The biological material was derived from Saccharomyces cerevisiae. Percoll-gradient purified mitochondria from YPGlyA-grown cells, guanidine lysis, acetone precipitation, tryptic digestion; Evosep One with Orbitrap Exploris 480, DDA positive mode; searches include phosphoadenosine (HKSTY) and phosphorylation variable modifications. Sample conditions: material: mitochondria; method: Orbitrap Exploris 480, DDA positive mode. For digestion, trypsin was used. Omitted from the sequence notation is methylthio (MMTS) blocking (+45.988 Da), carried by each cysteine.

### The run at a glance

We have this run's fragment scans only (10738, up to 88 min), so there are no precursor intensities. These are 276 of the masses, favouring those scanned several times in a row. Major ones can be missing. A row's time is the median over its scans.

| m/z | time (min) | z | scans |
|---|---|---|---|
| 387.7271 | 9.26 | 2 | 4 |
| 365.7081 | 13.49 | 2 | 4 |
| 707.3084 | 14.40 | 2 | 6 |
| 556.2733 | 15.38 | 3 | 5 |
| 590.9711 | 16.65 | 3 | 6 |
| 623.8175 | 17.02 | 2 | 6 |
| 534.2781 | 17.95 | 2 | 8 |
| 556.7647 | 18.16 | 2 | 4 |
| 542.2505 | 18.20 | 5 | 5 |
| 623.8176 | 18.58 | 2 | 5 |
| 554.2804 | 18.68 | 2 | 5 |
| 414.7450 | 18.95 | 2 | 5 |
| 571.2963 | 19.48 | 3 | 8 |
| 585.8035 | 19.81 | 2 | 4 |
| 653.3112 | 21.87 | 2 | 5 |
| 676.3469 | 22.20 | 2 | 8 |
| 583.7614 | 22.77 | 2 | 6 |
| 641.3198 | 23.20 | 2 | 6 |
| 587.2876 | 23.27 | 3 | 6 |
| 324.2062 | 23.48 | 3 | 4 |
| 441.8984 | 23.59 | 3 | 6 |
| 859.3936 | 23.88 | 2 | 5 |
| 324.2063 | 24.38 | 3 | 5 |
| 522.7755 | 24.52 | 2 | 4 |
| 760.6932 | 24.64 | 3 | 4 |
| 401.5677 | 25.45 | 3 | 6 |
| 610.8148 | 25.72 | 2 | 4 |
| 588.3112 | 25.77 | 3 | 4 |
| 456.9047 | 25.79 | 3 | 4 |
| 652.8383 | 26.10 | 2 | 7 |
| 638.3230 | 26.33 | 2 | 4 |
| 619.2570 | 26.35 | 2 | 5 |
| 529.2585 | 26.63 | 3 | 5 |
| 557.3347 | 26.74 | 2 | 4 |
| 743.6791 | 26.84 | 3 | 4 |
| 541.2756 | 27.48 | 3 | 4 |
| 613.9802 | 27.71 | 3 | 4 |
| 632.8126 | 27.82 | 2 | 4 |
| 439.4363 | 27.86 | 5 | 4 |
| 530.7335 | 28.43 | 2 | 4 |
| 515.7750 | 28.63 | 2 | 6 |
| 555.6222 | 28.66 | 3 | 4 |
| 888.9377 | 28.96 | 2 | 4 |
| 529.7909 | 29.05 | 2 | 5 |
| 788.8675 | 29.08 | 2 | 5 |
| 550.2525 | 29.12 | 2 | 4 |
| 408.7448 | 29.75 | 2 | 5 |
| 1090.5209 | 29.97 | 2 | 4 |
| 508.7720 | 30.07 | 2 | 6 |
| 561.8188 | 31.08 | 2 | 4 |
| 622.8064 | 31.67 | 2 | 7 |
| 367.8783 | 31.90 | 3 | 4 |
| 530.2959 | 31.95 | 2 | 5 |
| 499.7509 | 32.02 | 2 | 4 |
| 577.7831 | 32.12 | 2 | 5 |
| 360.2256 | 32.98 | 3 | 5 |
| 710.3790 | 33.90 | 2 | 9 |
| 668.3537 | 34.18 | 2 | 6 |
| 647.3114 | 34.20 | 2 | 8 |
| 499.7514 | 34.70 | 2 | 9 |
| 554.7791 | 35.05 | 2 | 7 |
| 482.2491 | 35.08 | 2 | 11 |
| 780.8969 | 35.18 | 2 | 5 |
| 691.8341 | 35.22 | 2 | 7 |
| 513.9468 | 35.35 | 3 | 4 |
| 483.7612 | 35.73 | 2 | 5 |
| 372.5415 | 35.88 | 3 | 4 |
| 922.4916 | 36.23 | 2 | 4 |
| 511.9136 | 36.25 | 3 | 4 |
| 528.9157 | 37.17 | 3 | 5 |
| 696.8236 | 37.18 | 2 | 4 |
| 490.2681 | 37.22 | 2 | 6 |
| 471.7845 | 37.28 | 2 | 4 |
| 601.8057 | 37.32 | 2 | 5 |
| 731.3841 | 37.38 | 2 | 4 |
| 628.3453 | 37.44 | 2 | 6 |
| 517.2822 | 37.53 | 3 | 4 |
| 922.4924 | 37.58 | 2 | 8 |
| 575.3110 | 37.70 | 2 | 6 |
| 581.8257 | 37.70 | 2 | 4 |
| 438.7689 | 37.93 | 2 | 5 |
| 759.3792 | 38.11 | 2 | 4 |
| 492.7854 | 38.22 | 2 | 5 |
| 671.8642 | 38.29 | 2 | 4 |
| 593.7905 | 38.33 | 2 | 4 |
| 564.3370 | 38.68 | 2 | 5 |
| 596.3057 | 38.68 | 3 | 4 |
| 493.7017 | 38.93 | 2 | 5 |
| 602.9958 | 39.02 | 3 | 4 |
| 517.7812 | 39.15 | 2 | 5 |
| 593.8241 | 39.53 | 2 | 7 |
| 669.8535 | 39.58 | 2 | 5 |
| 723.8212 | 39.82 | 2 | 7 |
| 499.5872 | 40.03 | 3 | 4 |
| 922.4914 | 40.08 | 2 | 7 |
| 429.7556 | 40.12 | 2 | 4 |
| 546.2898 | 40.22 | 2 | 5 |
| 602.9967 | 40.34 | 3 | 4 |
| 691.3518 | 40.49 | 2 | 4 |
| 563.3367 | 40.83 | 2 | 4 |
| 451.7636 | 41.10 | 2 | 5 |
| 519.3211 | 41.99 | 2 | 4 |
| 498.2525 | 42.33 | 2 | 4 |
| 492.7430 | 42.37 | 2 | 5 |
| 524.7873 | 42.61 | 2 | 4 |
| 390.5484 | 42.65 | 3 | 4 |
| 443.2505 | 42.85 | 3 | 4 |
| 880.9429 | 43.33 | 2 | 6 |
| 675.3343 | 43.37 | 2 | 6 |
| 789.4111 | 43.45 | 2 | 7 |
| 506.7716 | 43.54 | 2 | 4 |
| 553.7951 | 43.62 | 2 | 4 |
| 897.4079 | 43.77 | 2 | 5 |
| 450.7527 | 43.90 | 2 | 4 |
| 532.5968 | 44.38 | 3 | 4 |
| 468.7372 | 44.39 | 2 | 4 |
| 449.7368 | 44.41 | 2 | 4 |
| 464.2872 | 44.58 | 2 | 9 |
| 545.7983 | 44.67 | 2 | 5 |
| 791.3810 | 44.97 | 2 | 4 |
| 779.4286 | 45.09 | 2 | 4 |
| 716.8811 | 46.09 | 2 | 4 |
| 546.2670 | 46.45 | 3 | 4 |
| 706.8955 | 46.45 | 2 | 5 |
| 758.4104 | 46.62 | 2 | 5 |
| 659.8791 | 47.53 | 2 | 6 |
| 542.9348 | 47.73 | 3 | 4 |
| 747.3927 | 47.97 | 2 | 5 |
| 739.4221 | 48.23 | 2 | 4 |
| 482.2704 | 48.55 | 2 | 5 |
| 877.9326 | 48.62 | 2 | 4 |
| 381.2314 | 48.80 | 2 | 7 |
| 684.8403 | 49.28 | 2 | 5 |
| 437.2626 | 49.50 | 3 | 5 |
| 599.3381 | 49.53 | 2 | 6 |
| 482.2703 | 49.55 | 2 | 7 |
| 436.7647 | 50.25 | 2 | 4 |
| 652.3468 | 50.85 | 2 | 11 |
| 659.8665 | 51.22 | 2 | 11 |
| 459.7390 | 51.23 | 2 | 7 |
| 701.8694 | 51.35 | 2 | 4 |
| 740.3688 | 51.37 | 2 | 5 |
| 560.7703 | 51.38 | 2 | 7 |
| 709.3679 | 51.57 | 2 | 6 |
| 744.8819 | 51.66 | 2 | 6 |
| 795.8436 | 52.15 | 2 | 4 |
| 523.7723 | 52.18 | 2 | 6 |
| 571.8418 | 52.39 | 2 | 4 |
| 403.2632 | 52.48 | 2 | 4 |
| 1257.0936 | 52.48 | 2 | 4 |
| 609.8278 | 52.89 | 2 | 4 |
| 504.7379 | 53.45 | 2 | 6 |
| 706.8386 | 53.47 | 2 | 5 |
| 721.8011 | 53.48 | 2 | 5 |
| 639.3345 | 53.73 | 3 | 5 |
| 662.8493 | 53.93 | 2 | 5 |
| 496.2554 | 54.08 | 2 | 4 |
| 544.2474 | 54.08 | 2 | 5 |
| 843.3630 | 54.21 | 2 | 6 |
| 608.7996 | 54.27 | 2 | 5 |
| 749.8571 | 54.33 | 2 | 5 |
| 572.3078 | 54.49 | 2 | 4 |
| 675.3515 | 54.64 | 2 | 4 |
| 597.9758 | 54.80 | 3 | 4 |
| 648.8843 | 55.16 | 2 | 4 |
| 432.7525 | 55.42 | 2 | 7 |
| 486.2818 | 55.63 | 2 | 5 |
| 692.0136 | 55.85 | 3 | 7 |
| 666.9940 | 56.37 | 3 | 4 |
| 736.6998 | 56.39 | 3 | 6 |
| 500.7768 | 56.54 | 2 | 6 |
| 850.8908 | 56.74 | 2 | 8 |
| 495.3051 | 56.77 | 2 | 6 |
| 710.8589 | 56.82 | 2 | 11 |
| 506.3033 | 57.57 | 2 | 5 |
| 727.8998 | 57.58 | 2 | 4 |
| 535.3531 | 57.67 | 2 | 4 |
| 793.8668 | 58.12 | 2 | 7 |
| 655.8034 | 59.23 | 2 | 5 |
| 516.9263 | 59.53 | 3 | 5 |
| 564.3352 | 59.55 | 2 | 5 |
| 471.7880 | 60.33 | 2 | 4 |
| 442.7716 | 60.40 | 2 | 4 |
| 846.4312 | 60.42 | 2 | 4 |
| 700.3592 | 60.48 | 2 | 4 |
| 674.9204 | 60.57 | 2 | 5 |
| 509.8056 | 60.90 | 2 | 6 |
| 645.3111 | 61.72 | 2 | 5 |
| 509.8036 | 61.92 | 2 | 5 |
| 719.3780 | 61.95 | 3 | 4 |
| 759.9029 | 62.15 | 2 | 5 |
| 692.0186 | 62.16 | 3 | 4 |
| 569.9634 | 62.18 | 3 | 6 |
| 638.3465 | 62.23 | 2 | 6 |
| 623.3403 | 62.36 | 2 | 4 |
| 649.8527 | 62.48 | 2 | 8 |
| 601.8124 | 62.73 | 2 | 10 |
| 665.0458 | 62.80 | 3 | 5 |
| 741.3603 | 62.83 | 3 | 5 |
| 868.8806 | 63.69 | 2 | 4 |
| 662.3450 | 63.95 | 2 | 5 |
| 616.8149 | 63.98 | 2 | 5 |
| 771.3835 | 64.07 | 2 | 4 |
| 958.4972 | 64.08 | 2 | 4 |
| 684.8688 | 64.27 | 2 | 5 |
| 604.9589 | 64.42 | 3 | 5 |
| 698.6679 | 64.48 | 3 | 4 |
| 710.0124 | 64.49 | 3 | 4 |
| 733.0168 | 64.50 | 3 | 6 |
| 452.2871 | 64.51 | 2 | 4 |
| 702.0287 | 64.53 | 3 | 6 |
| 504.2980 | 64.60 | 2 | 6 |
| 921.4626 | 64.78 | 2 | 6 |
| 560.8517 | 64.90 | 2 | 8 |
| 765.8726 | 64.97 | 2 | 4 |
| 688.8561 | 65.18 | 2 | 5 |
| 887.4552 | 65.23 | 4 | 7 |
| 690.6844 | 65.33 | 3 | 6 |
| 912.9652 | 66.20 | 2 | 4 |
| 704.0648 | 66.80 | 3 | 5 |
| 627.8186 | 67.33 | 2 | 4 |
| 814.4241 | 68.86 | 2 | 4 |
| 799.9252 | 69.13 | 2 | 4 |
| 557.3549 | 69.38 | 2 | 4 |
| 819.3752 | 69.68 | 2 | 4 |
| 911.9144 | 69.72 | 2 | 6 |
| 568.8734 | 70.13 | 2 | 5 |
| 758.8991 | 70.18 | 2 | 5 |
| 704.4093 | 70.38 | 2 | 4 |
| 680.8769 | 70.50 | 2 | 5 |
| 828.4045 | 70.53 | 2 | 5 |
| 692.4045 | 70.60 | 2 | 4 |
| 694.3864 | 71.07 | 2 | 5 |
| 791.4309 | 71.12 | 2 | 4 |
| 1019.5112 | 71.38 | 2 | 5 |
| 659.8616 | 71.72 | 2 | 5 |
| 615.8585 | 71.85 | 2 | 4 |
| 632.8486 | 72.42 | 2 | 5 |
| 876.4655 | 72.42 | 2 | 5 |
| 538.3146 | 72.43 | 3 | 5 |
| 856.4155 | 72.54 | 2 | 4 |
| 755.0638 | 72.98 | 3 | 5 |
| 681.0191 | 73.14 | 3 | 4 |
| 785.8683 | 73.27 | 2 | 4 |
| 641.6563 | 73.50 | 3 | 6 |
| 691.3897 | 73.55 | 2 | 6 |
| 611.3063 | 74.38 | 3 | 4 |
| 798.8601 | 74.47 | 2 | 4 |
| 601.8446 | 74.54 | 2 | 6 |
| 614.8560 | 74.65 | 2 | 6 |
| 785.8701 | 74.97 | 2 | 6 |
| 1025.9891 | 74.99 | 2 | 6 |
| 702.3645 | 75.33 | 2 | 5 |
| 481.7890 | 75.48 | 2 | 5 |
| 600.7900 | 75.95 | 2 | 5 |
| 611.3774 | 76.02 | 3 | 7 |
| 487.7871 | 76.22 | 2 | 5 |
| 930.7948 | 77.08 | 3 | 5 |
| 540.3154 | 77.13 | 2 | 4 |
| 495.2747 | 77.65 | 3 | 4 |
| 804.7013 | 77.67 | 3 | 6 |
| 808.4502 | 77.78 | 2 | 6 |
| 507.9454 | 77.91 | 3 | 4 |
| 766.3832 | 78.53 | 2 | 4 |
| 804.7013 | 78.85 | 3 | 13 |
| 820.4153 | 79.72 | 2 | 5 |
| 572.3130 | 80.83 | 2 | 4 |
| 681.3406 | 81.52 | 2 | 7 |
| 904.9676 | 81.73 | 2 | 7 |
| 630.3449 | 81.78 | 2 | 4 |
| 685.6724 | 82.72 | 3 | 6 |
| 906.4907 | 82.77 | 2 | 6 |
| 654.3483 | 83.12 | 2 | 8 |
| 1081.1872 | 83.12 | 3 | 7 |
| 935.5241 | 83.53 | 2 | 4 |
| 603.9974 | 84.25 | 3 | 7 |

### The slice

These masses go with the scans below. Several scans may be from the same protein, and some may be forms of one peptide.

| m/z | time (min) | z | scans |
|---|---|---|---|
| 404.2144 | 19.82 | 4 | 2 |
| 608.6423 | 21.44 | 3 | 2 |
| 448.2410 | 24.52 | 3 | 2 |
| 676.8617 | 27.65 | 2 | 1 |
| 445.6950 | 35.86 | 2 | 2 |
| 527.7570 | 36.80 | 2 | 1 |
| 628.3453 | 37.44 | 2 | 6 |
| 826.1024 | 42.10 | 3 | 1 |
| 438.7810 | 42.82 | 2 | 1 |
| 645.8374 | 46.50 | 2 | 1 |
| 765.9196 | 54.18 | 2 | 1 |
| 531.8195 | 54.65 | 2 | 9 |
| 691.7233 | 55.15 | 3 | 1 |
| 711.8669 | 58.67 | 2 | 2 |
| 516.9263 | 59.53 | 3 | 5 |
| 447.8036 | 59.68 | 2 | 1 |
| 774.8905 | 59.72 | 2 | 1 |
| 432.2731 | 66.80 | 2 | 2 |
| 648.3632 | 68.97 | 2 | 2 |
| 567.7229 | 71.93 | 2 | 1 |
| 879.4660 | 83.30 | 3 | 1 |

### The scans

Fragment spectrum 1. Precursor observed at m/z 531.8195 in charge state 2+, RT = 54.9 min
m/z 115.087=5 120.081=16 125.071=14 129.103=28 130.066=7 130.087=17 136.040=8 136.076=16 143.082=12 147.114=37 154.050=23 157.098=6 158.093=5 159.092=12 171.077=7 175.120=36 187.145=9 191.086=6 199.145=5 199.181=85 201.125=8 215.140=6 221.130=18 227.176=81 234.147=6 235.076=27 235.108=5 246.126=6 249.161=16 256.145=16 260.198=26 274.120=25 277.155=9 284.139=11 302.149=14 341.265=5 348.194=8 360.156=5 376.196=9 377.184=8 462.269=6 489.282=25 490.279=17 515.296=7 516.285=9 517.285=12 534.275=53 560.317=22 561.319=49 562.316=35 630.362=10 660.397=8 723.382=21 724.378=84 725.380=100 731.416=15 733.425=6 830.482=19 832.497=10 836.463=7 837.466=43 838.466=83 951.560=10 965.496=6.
Putative IDs: no reliable match

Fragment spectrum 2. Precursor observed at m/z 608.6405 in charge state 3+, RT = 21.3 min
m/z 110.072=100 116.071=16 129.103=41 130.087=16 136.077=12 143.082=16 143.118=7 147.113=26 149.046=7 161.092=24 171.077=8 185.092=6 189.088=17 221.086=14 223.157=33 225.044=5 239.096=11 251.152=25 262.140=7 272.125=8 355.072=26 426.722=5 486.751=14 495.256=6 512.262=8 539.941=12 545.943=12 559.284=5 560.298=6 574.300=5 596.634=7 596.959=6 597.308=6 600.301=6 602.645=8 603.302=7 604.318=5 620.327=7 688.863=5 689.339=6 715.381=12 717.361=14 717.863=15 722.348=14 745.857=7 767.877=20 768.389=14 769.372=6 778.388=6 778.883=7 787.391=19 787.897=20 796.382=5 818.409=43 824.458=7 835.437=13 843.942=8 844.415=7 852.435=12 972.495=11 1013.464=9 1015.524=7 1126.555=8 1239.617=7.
Putative IDs: {"HITSYLHHLYTSSHK": "90%"}
From: Protein MAM3 (MAM3, Q12296)
Fragment matches: 110.07 imm. H, 129.10 y(1)-H2O, 130.09 y(1)-NH3, 136.08 imm. Y, 147.11 y(1), 161.09 internal TS-CO, 171.08 internal TS-H2O, 189.09 internal TS, 223.16 a(2), 251.15 b(2), 426.72 b(7)^2, 486.75 y(8)^2, 495.26 b(8)^2, 559.28 y(5), 602.65 precursor-H2O^3, 603.30 y(10)-NH3^2, 715.38 b(6), 722.35 y(6), 778.39 y(13)-H2O^2, 778.88 y(13)-NH3^2, 787.39 y(13)^2, 787.90 y(13)^2 13C, 818.41 y(7)-NH3, 835.44 y(7), 843.94 y(14)^2, 852.44 b(7), 972.50 y(8)

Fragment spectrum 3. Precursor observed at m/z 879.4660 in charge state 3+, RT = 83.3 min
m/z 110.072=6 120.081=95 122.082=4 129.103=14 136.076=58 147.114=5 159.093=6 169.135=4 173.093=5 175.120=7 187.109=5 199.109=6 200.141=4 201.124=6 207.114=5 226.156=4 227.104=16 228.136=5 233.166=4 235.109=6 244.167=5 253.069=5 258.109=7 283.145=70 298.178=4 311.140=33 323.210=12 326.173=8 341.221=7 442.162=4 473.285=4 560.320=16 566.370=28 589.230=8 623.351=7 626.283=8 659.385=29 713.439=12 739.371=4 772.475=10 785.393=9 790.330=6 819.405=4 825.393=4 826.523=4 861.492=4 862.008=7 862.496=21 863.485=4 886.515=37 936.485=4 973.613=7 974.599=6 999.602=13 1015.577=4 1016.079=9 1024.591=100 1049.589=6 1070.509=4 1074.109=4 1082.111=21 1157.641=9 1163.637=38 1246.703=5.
Putative IDs: {"FYYDPVERPGVSNLINIVSGIQR": "99%"}
From: Tryptophan--tRNA ligase, mitochondrial (MSW1, P04803)
Fragment matches: 120.08 imm. F, 136.08 imm. Y, 175.12 y(1), 187.11 internal VS, 200.14 internal NL-CO, 228.14 internal NL, 283.15 a(2), 311.14 b(2), 326.17 internal PVE, 341.22 internal NLI, 442.16 internal YYD, 473.29 y(4), 560.32 y(5), 589.23 b(4), 659.39 y(6), 772.48 y(7), 819.41 b(14)^2, 862.01 y(16)^2, 886.52 y(8), 999.60 y(9), 1015.58 y(19)-H2O^2, 1016.08 y(19)-NH3^2, 1024.59 y(19)^2, 1070.51 b(8), 1082.11 y(20)^2, 1163.64 y(21)^2

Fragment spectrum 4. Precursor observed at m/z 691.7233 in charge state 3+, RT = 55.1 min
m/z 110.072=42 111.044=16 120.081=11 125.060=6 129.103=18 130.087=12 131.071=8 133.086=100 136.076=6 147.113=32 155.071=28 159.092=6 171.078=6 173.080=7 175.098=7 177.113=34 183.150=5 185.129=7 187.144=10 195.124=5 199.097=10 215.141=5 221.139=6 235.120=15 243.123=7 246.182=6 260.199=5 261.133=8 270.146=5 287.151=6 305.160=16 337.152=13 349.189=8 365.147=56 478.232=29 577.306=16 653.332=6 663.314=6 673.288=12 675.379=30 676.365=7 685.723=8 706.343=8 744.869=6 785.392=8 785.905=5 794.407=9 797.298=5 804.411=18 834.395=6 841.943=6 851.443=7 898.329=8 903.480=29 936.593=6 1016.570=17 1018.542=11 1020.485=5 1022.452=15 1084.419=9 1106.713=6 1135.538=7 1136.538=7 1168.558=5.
Putative IDs: {"HPLTGGGM(+15.99)TVGLHDVVLLIK": "90%"}
From: Squalene epoxidase ERG1 (ERG1, P32476)
Fragment matches: 110.07 imm. H, 129.10 y(1)-H2O, 130.09 y(1)-NH3, 147.11 y(1), 187.14 y(3)^2, 235.12 b(2), 260.20 y(2), 685.72 precursor-H2O^3, 744.87 b(15)^2, 785.39 b(16)-H2O^2, 794.41 b(16)^2, 841.94 b(17)-H2O^2, 936.59 y(8), 1106.71 y(10)

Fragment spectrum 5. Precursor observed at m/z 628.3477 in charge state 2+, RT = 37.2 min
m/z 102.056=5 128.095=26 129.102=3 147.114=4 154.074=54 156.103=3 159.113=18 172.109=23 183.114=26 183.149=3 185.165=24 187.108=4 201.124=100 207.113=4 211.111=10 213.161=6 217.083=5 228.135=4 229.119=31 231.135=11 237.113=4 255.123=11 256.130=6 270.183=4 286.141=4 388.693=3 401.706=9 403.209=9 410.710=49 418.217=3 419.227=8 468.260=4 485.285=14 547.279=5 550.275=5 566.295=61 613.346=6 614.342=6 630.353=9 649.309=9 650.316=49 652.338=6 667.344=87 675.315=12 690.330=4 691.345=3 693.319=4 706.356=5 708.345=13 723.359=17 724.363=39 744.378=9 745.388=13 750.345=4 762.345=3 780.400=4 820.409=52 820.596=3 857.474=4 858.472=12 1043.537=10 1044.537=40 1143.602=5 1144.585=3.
Putative IDs: {"IVGELMQPGGVR": "90%"}
From: Squalene epoxidase ERG1 (ERG1, P32476)
Fragment matches: 102.06 imm. E, 185.17 a(2), 213.16 b(2), 270.18 b(3), 468.26 y(5)-NH3, 485.29 y(5), 613.35 y(6), 857.47 y(8), 1043.54 y(10)

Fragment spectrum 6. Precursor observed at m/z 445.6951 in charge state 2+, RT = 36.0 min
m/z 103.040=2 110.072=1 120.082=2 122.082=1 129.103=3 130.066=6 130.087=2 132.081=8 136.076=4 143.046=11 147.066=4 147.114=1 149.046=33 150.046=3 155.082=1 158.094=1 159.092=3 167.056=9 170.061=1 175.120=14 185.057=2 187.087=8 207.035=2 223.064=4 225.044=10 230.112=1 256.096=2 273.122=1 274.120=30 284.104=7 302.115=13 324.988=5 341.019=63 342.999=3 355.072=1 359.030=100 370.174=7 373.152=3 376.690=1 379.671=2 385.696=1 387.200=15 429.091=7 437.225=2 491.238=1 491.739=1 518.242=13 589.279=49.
Putative IDs: {"DWAMPDR": "99%"}
From: Squalene epoxidase ERG1 (ERG1, P32476)
Fragment matches: 158.09 y(1)-NH3, 159.09 imm. W, 175.12 y(1), 273.12 y(2)-NH3, 274.12 a(2), 284.10 b(2)-H2O, 302.12 b(2), 370.17 y(3)-NH3, 373.15 b(3), 379.67 y(6)-NH3^2, 387.20 y(3), 518.24 y(4), 589.28 y(5)

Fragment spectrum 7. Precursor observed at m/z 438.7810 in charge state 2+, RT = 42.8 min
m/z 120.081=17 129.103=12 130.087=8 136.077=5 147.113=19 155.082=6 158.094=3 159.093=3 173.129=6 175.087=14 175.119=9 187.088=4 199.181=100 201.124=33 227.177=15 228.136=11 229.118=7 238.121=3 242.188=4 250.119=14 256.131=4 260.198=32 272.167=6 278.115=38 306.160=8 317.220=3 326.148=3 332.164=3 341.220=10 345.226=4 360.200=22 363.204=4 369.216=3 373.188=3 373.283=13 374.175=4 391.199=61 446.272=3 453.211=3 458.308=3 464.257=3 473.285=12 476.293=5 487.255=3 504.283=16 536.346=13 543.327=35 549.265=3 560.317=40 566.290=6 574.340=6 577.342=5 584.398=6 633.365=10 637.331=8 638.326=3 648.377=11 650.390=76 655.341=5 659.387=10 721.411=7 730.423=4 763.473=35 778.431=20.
Putative IDs: {"LINYIIK": "99%"}
From: Translation initiation factor IF-2, mitochondrial (IFM1, P25038)
Fragment matches: 129.10 y(1)-H2O, 130.09 y(1)-NH3, 136.08 imm. Y, 147.11 y(1), 199.18 a(2), 227.18 b(2), 228.14 internal IN, 242.19 y(2)-H2O, 250.12 internal NY-CO, 260.20 y(2), 278.12 internal NY, 341.22 b(3), 373.28 y(3), 391.20 internal INY, 487.26 b(4)-NH3, 504.28 b(4), 536.35 y(4), 633.37 y(5)-NH3, 650.39 y(5), 763.47 y(6)
Further peaks fit a co-eluting peptide: DLALM(+15.99)LGK [z=2] - 229.12 b(2), 317.22 y(3), 464.26 y(4), 577.34 y(5), 648.38 y(6)

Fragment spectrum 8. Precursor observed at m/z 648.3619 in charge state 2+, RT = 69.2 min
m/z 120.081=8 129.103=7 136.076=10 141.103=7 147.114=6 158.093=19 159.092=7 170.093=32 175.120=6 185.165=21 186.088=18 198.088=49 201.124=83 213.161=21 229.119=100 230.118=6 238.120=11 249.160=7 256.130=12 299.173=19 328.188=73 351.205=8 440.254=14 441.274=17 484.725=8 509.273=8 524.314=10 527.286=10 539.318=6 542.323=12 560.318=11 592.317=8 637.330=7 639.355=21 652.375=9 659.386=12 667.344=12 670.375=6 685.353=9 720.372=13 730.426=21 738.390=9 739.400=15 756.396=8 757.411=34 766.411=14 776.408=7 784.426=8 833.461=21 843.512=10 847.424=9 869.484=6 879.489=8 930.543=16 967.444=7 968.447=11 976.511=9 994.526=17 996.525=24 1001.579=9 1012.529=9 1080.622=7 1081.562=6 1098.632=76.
Putative IDs: {"EVVALMGAHALGK": "75%"}
From: Cytochrome c peroxidase, mitochondrial (CCP1, P00431), if the peptide is right
Fragment matches: 129.10 y(1)-H2O, 147.11 y(1), 201.12 a(2), 229.12 b(2), 328.19 b(3), 639.36 precursor-H2O^2, 784.43 y(8)

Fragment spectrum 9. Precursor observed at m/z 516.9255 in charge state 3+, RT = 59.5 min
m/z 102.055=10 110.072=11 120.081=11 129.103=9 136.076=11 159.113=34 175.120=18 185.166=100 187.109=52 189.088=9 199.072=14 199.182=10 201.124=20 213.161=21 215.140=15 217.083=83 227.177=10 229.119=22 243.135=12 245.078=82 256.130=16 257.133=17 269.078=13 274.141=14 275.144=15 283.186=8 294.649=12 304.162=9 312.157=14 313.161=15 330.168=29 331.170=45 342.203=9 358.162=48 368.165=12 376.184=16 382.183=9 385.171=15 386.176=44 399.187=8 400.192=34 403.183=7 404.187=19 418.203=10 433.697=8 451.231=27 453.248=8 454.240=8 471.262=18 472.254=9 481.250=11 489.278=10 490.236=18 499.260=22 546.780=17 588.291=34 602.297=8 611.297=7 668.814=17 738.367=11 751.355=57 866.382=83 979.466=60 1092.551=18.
Putative IDs: {"VLDELLDYHFER": "99%"}
From: Squalene epoxidase ERG1 (ERG1, P32476)
Fragment matches: 102.06 imm. E, 110.07 imm. H, 120.08 imm. F, 136.08 imm. Y, 175.12 y(1), 185.17 a(2), 213.16 b(2), 294.65 y(4)^2, 304.16 y(2), 342.20 internal LLD, 358.16 internal LDE, 376.18 y(5)^2, 433.70 y(6)^2, 451.23 y(3), 490.24 y(7)^2, 546.78 y(8)^2, 588.29 y(4), 602.30 y(9)-H2O^2, 611.30 y(9)^2, 668.81 y(10)^2, 751.36 y(5), 866.38 y(6), 979.47 y(7), 1092.55 y(8)

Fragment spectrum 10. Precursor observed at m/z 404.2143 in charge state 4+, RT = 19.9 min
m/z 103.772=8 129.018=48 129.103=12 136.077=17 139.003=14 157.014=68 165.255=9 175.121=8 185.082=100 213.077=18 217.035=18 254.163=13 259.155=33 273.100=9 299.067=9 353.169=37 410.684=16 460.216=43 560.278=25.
Putative IDs: {"RPLQSLVDSGDRDR": "90%"}
From: t-SNARE VTI1 (VTI1, Q04338)
Fragment matches: 175.12 y(1), 254.16 b(2), 353.17 y(6)^2, 410.68 y(7)^2, 460.22 y(8)^2, 560.28 y(10)^2

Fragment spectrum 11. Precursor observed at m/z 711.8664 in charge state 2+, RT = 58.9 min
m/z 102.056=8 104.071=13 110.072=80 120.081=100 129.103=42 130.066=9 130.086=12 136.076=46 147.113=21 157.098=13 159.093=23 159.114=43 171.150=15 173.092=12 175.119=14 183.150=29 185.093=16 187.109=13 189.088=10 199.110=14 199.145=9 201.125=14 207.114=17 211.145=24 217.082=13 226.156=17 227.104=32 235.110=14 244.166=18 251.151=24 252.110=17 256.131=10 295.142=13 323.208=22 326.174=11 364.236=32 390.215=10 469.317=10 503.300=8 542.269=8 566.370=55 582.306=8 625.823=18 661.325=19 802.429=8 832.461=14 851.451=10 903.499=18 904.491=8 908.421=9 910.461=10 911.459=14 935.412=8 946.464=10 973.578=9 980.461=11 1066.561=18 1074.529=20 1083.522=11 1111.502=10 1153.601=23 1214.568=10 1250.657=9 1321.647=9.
Putative IDs: {"ATPSYATEVLGWK": "99%"}
From: Translation initiation factor IF-2, mitochondrial (IFM1, P25038)
Fragment matches: 102.06 imm. E, 129.10 y(1)-H2O, 130.09 y(1)-NH3, 136.08 imm. Y, 147.11 y(1), 159.09 imm. W, 173.09 b(2), 390.22 y(3), 503.30 y(4), 625.82 y(11)^2, 832.46 y(7), 903.50 y(8), 1066.56 y(9), 1153.60 y(10), 1250.66 y(11)

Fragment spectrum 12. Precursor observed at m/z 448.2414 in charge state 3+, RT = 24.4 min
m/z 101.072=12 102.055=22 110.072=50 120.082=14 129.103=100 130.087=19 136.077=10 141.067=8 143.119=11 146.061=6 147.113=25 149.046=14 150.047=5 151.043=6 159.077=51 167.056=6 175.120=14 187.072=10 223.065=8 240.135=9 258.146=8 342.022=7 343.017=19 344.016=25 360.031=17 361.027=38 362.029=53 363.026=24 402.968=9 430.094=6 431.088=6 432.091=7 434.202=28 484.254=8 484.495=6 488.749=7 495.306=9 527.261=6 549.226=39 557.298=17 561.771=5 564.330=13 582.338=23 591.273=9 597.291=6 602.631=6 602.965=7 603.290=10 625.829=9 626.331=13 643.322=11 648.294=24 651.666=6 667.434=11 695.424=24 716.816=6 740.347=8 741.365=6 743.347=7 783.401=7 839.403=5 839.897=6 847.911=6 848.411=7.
Putative IDs: {"RPLQSLVDSGDR": "99%"}
From: t-SNARE VTI1 (VTI1, Q04338)
Fragment matches: 101.07 imm. Q, 175.12 y(1), 434.20 y(4), 495.31 b(4), 549.23 y(5), 564.33 b(5)-H2O, 582.34 b(5), 648.29 y(6), 695.42 b(6), 848.41 y(8)

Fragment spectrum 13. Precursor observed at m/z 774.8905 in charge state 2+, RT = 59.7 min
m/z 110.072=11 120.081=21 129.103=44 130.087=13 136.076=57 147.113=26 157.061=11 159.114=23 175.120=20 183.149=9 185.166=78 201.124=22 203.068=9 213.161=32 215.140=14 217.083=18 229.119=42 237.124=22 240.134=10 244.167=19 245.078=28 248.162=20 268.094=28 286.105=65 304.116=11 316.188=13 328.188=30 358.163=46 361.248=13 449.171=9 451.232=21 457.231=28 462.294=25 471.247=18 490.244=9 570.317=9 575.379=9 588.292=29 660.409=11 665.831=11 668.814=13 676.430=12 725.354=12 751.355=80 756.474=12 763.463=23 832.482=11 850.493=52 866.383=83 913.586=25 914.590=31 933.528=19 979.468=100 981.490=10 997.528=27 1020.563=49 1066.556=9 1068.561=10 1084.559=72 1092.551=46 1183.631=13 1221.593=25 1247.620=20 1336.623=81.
Same neutral mass as scan 9, at another charge and at about the same time. Shared peaks include scan 9's y(1), y(3), y(4), y(5), y(6), y(7), y(8) and y(10)^2.
Putative IDs: {"VLDELLDYHFER": "99%"}
From: Squalene epoxidase ERG1 (ERG1, P32476)
Fragment matches: 110.07 imm. H, 120.08 imm. F, 136.08 imm. Y, 175.12 y(1), 185.17 a(2), 201.12 internal LD-CO, 213.16 b(2), 217.08 internal DE-CO, 229.12 internal LD, 245.08 internal DE, 328.19 b(3), 358.16 internal LDE, 451.23 y(3), 457.23 b(4), 471.25 internal LDEL, 570.32 b(5), 588.29 y(4), 668.81 y(10)^2, 725.35 y(11)^2, 751.36 y(5), 866.38 y(6), 979.47 y(7), 1092.55 y(8), 1221.59 y(9), 1336.62 y(10)

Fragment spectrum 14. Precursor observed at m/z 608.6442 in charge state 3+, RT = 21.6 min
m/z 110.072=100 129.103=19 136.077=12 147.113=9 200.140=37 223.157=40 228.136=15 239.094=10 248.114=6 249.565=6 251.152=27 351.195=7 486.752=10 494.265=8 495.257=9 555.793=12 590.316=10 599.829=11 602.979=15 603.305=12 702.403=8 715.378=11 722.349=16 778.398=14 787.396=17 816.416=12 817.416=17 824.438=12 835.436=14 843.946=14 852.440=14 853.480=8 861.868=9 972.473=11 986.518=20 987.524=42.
The same precursor as scan 2 and at about the same time. The peaks in common include that scan's b(7), b(8)^2, y(1), y(6), y(7), y(8)^2, y(13)^2 and y(14)^2.
Putative IDs: {"HITSYLHHLYTSSHK": "99%"}
From: Protein MAM3 (MAM3, Q12296)
Fragment matches: 110.07 imm. H, 129.10 y(1)-H2O, 136.08 imm. Y, 147.11 y(1), 223.16 a(2), 251.15 b(2), 486.75 y(8)^2, 495.26 b(8)^2, 602.98 precursor-NH3^3, 603.31 y(10)-NH3^2, 715.38 b(6), 722.35 y(6), 778.40 y(13)-H2O^2, 787.40 y(13)^2, 817.42 y(7)-H2O, 835.44 y(7), 843.95 y(14)^2, 852.44 b(7)

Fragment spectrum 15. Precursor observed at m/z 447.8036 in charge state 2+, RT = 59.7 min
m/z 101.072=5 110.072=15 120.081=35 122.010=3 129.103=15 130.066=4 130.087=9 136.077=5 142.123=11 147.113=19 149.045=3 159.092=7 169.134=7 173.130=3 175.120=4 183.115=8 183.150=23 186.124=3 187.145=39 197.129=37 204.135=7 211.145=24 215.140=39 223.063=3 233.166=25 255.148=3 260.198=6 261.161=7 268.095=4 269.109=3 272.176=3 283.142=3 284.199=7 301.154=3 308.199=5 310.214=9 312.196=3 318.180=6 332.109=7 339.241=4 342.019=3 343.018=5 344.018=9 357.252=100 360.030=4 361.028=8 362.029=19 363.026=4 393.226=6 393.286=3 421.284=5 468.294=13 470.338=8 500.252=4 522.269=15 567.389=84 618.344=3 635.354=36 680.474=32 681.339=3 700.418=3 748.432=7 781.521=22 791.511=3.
Putative IDs: {"ITIPLPLK": "99%"}
From: tRNA (guanine(37)-N(1))-methyltransferase (TRM5, P38793)
Fragment matches: 129.10 y(1)-H2O, 130.09 y(1)-NH3, 147.11 y(1), 183.15 internal IP-CO, 187.15 a(2), 197.13 b(2)-H2O, 211.15 internal IP, 215.14 b(2), 260.20 y(2), 284.20 y(5)^2, 308.20 internal PLP, 310.21 b(3)-H2O, 312.20 internal TIP, 339.24 y(3)-H2O, 357.25 y(3), 421.28 internal IPLP, 470.34 y(4), 567.39 y(5), 680.47 y(6), 781.52 y(7)

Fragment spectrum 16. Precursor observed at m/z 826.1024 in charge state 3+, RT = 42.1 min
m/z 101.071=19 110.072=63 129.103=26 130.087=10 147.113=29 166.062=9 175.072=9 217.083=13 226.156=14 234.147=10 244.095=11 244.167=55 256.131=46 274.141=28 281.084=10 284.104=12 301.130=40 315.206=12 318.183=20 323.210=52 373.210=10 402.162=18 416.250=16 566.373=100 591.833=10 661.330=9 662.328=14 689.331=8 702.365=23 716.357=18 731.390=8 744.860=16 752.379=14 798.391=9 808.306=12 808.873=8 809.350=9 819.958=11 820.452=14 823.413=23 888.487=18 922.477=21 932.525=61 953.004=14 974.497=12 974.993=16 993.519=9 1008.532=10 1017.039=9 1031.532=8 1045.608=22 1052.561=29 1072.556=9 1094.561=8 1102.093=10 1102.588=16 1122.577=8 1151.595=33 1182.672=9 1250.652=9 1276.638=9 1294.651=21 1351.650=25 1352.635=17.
Putative IDs: {"SSVVAQEHGGITQHIGAFQITAPK": "99%"}
From: Translation initiation factor IF-2, mitochondrial (IFM1, P25038)
Fragment matches: 101.07 imm. Q, 110.07 imm. H, 129.10 y(1)-H2O, 130.09 y(1)-NH3, 147.11 y(1), 175.07 b(2), 226.16 y(2)-H2O, 244.17 y(2), 256.13 b(3)-H2O, 274.14 b(3), 315.21 y(3), 373.21 b(4), 416.25 y(4), 591.83 y(11)^2, 716.36 b(14)^2, 819.96 y(16)^2, 888.49 y(17)^2, 932.53 y(9), 953.00 y(18)^2, 974.50 b(19)^2, 974.99 b(19)^2 13C, 1008.53 y(19)-NH3^2, 1017.04 y(19)^2, 1045.61 y(10), 1052.56 y(20)^2, 1072.56 b(21)-H2O^2, 1102.09 y(21)^2, 1102.59 y(21)^2 13C, 1182.67 y(11), 1276.64 b(13)-H2O, 1294.65 b(13)

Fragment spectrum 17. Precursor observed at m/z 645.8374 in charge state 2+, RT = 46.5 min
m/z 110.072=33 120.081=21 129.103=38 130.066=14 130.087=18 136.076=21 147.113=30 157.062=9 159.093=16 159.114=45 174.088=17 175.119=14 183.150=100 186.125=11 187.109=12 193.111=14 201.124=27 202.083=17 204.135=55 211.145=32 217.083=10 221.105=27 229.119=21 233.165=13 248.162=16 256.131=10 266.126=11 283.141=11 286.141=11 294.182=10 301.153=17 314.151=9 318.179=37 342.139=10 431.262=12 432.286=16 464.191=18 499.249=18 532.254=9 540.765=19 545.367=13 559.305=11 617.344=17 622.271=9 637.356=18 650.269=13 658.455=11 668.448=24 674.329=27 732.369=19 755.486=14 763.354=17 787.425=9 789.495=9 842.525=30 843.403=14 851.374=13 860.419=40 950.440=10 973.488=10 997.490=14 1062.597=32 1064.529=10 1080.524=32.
Putative IDs: {"NSGNEMIIAITK": "90%"}
From: Translation initiation factor IF-2, mitochondrial (IFM1, P25038)
Fragment matches: 129.10 y(1)-H2O, 130.09 y(1)-NH3, 147.11 y(1), 174.09 a(2), 202.08 b(2), 248.16 y(2), 432.29 y(4), 545.37 y(5), 658.46 y(6), 789.50 y(7)

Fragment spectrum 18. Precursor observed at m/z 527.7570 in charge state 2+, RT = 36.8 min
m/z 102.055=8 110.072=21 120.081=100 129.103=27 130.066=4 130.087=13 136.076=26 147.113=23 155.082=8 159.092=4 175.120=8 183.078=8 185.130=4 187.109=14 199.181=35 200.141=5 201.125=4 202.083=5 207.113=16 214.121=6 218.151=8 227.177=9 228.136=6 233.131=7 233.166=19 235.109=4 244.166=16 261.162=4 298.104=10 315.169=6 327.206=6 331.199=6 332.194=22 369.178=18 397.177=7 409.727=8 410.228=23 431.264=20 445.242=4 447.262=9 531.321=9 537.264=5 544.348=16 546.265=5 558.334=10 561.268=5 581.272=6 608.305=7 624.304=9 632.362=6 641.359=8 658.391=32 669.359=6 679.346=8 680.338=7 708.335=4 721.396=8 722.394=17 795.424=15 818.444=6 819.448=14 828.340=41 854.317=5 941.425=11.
Putative IDs: {"ILCAYNSPK": "99%"}
From: Squalene epoxidase ERG1 (ERG1, P32476)
Fragment matches: 129.10 y(1)-H2O, 130.09 y(1)-NH3, 136.08 imm. Y, 147.11 y(1), 199.18 a(2), 214.12 y(4)-H2O^2, 227.18 b(2), 244.17 y(2), 331.20 y(3), 445.24 y(4), 608.31 y(5), 679.35 y(6), 828.34 y(7), 941.43 y(8)

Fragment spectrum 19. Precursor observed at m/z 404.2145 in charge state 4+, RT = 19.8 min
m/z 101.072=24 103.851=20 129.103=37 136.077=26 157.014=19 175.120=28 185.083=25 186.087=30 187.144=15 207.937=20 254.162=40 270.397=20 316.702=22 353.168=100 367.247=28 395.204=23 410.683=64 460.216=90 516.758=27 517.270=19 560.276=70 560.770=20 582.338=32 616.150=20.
The same precursor as scan 10 and at about the same time. Shared peaks include that scan's b(2), y(1), y(6)^2, y(7)^2, y(8)^2 and y(10)^2.
Putative IDs: {"RPLQSLVDSGDRDR": "99%"}
From: t-SNARE VTI1 (VTI1, Q04338)
Fragment matches: 101.07 imm. Q, 175.12 y(1), 254.16 b(2), 353.17 y(6)^2, 367.25 b(3), 410.68 y(7)^2, 460.22 y(8)^2, 516.76 y(9)^2, 560.28 y(10)^2, 582.34 b(5)

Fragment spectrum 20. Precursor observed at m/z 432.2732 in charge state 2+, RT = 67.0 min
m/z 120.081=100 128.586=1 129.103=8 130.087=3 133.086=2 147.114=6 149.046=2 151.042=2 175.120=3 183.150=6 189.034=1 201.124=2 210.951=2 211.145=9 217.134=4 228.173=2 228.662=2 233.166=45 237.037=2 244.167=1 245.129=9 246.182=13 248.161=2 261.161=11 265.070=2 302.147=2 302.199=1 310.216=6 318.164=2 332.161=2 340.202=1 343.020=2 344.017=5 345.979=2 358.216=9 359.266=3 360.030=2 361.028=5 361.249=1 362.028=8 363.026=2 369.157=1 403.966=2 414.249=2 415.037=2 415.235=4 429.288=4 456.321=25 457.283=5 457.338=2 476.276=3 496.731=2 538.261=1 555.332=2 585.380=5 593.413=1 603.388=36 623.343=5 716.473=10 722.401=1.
Putative IDs: {"FLFPIVK": "99%"}
From: MIOREX complex component 1 (MRX1, P40050)
Fragment matches: 120.08 imm. F, 129.10 y(1)-H2O, 130.09 y(1)-NH3, 147.11 y(1), 183.15 internal PI-CO, 211.15 internal PI, 217.13 internal FP-CO, 228.17 y(2)-H2O, 228.66 y(4)^2, 233.17 a(2), 245.13 internal FP, 246.18 y(2), 261.16 b(2), 302.20 y(5)^2, 310.22 internal PIV, 358.22 internal LFP, 359.27 y(3), 456.32 y(4), 457.28 internal FPIV, 603.39 y(5), 716.47 y(6)

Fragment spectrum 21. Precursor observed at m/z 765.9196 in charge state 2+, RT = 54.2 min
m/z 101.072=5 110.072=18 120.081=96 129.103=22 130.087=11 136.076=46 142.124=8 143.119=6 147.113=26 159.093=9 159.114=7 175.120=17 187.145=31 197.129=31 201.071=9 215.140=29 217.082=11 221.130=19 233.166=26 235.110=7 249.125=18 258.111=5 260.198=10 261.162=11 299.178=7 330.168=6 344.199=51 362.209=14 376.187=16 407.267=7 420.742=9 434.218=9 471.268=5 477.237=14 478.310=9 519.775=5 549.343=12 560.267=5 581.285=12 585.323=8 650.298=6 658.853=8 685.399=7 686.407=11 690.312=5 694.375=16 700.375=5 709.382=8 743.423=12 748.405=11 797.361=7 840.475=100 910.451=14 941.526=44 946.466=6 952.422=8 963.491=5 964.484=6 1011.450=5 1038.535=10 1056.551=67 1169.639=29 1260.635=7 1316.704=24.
Putative IDs: {"ITFLDTPGHAAFLK": "99%"}
From: Translation initiation factor IF-2, mitochondrial (IFM1, P25038)
Fragment matches: 110.07 imm. H, 120.08 imm. F, 129.10 y(1)-H2O, 130.09 y(1)-NH3, 147.11 y(1), 187.15 a(2), 197.13 b(2)-H2O, 215.14 b(2), 217.08 internal DT, 221.13 internal TF-CO, 233.17 internal FL-CO, 249.13 internal TF, 260.20 y(2), 261.16 internal FL, 330.17 internal LDT, 344.20 b(3)-H2O, 362.21 b(3), 376.19 internal FLD, 407.27 y(3), 420.74 y(8)^2, 434.22 internal PGHAA, 471.27 y(9)^2, 477.24 internal TFLD, 478.31 y(4), 519.78 y(10)-H2O^2, 549.34 y(5), 581.29 internal PGHAAF, 585.32 y(11)^2, 658.85 y(12)^2, 686.41 y(6), 700.38 y(13)-H2O^2, 709.38 y(13)^2, 743.42 y(7), 840.48 y(8), 941.53 y(9), 964.48 b(9)-H2O, 1038.54 y(10)-H2O, 1056.55 y(10), 1169.64 y(11), 1316.70 y(12)

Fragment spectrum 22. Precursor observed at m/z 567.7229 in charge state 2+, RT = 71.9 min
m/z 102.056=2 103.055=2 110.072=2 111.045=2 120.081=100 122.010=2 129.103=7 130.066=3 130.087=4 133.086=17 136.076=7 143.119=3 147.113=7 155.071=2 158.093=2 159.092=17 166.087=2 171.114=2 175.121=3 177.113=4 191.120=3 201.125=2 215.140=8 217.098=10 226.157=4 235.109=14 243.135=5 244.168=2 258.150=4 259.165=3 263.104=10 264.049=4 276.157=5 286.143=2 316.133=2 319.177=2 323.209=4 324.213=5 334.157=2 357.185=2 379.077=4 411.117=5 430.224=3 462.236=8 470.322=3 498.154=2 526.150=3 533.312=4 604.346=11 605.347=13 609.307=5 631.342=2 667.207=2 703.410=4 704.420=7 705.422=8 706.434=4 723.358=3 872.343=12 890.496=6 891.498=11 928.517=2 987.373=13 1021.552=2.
Putative IDs: {"FDCNFWEK": "99%"}
From: Mitochondrial FAD-linked sulfhydryl oxidase ERV1 (ERV1, P27882)
Fragment matches: 102.06 imm. E, 120.08 imm. F, 129.10 y(1)-H2O, 130.09 y(1)-NH3, 147.11 y(1), 159.09 imm. W, 235.11 a(2), 258.15 y(2)-H2O, 263.10 b(2), 264.05 internal CN, 276.16 y(2), 316.13 internal WE, 334.16 internal FW, 379.08 internal DCN, 411.12 internal CNF, 462.24 y(3), 498.15 a(4), 526.15 b(4), 609.31 y(4), 723.36 y(5), 872.34 y(6), 987.37 y(7)

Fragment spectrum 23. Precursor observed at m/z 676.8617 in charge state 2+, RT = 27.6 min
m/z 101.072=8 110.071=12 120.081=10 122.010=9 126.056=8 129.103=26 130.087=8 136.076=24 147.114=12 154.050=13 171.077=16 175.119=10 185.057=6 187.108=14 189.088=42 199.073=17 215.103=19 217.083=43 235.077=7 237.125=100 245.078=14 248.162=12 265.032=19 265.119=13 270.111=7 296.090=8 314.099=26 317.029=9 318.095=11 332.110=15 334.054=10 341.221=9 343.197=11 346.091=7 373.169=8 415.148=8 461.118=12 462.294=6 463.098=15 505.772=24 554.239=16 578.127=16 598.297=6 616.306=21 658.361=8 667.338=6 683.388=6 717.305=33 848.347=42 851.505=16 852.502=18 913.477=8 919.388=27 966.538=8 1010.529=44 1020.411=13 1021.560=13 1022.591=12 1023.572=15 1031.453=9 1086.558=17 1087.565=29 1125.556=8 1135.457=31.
Putative IDs: {"KVDPPDVEQLGR": "90%"}
From: Mitochondrial FAD-linked sulfhydryl oxidase ERV1 (ERV1, P27882)
Fragment matches: 101.07 imm. Q, 175.12 y(1), 343.20 b(3), 505.77 y(9)^2, 683.39 y(6)-H2O, 913.48 y(8), 1010.53 y(9), 1125.56 y(10)

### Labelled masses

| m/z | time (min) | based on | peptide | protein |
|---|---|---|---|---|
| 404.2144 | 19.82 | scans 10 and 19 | RPLQSLVDSGDRDR | VTI1 |
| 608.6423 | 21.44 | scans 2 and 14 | HITSYLHHLYTSSHK | MAM3 |
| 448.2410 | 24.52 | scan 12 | RPLQSLVDSGDR | VTI1 |
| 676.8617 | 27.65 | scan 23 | KVDPPDVEQLGR | ERV1 |
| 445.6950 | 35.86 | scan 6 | DWAMPDR | ERG1 |
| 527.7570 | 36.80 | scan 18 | ILCAYNSPK | ERG1 |
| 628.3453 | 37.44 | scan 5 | IVGELMQPGGVR | ERG1 |
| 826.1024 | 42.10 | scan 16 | SSVVAQEHGGITQHIGAFQITAPK | IFM1 |
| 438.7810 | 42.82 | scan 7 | LINYIIK | IFM1 |
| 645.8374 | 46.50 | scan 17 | NSGNEMIIAITK | IFM1 |
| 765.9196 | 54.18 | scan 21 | ITFLDTPGHAAFLK | IFM1 |
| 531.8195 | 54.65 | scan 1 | unlabelled | - |
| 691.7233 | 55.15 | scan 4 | HPLTGGGM(+15.99)TVGLHDVVLLIK | ERG1 |
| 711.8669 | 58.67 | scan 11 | ATPSYATEVLGWK | IFM1 |
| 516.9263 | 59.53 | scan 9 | VLDELLDYHFER | ERG1 |
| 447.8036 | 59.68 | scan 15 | ITIPLPLK | TRM5 |
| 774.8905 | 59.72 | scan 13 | VLDELLDYHFER | ERG1 |
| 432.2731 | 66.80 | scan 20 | FLFPIVK | MRX1 |
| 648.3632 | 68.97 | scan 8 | EVVALMGAHALGK (uncertain) | CCP1, if the peptide is right |
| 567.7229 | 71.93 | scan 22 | FDCNFWEK | ERV1 |
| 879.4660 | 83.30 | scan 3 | FYYDPVERPGVSNLINIVSGIQR | MSW1 |

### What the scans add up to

- Scans 4, 5, 6, 9, 13 and 18: 5 peptides of Squalene epoxidase ERG1 (ERG1, P32476). These scans cover residues 50-68, 270-278, 341-360 and 373-384 of its 496 residues.
- Scans 7, 11, 16, 17 and 21: 5 peptides of Translation initiation factor IF-2, mitochondrial (IFM1, P25038). These scans cover residues 168-191, 196-209, 244-255, 384-396 and 470-476 of its 676 residues.
- Scans 10, 12 and 19: 2 peptides of t-SNARE VTI1 (VTI1, Q04338). These scans cover residues 89-102 of its 217 residues.
- Scans 22 and 23: 2 peptides of Mitochondrial FAD-linked sulfhydryl oxidase ERV1 (ERV1, P27882). These scans cover residues 81-92 and 174-181 of its 189 residues.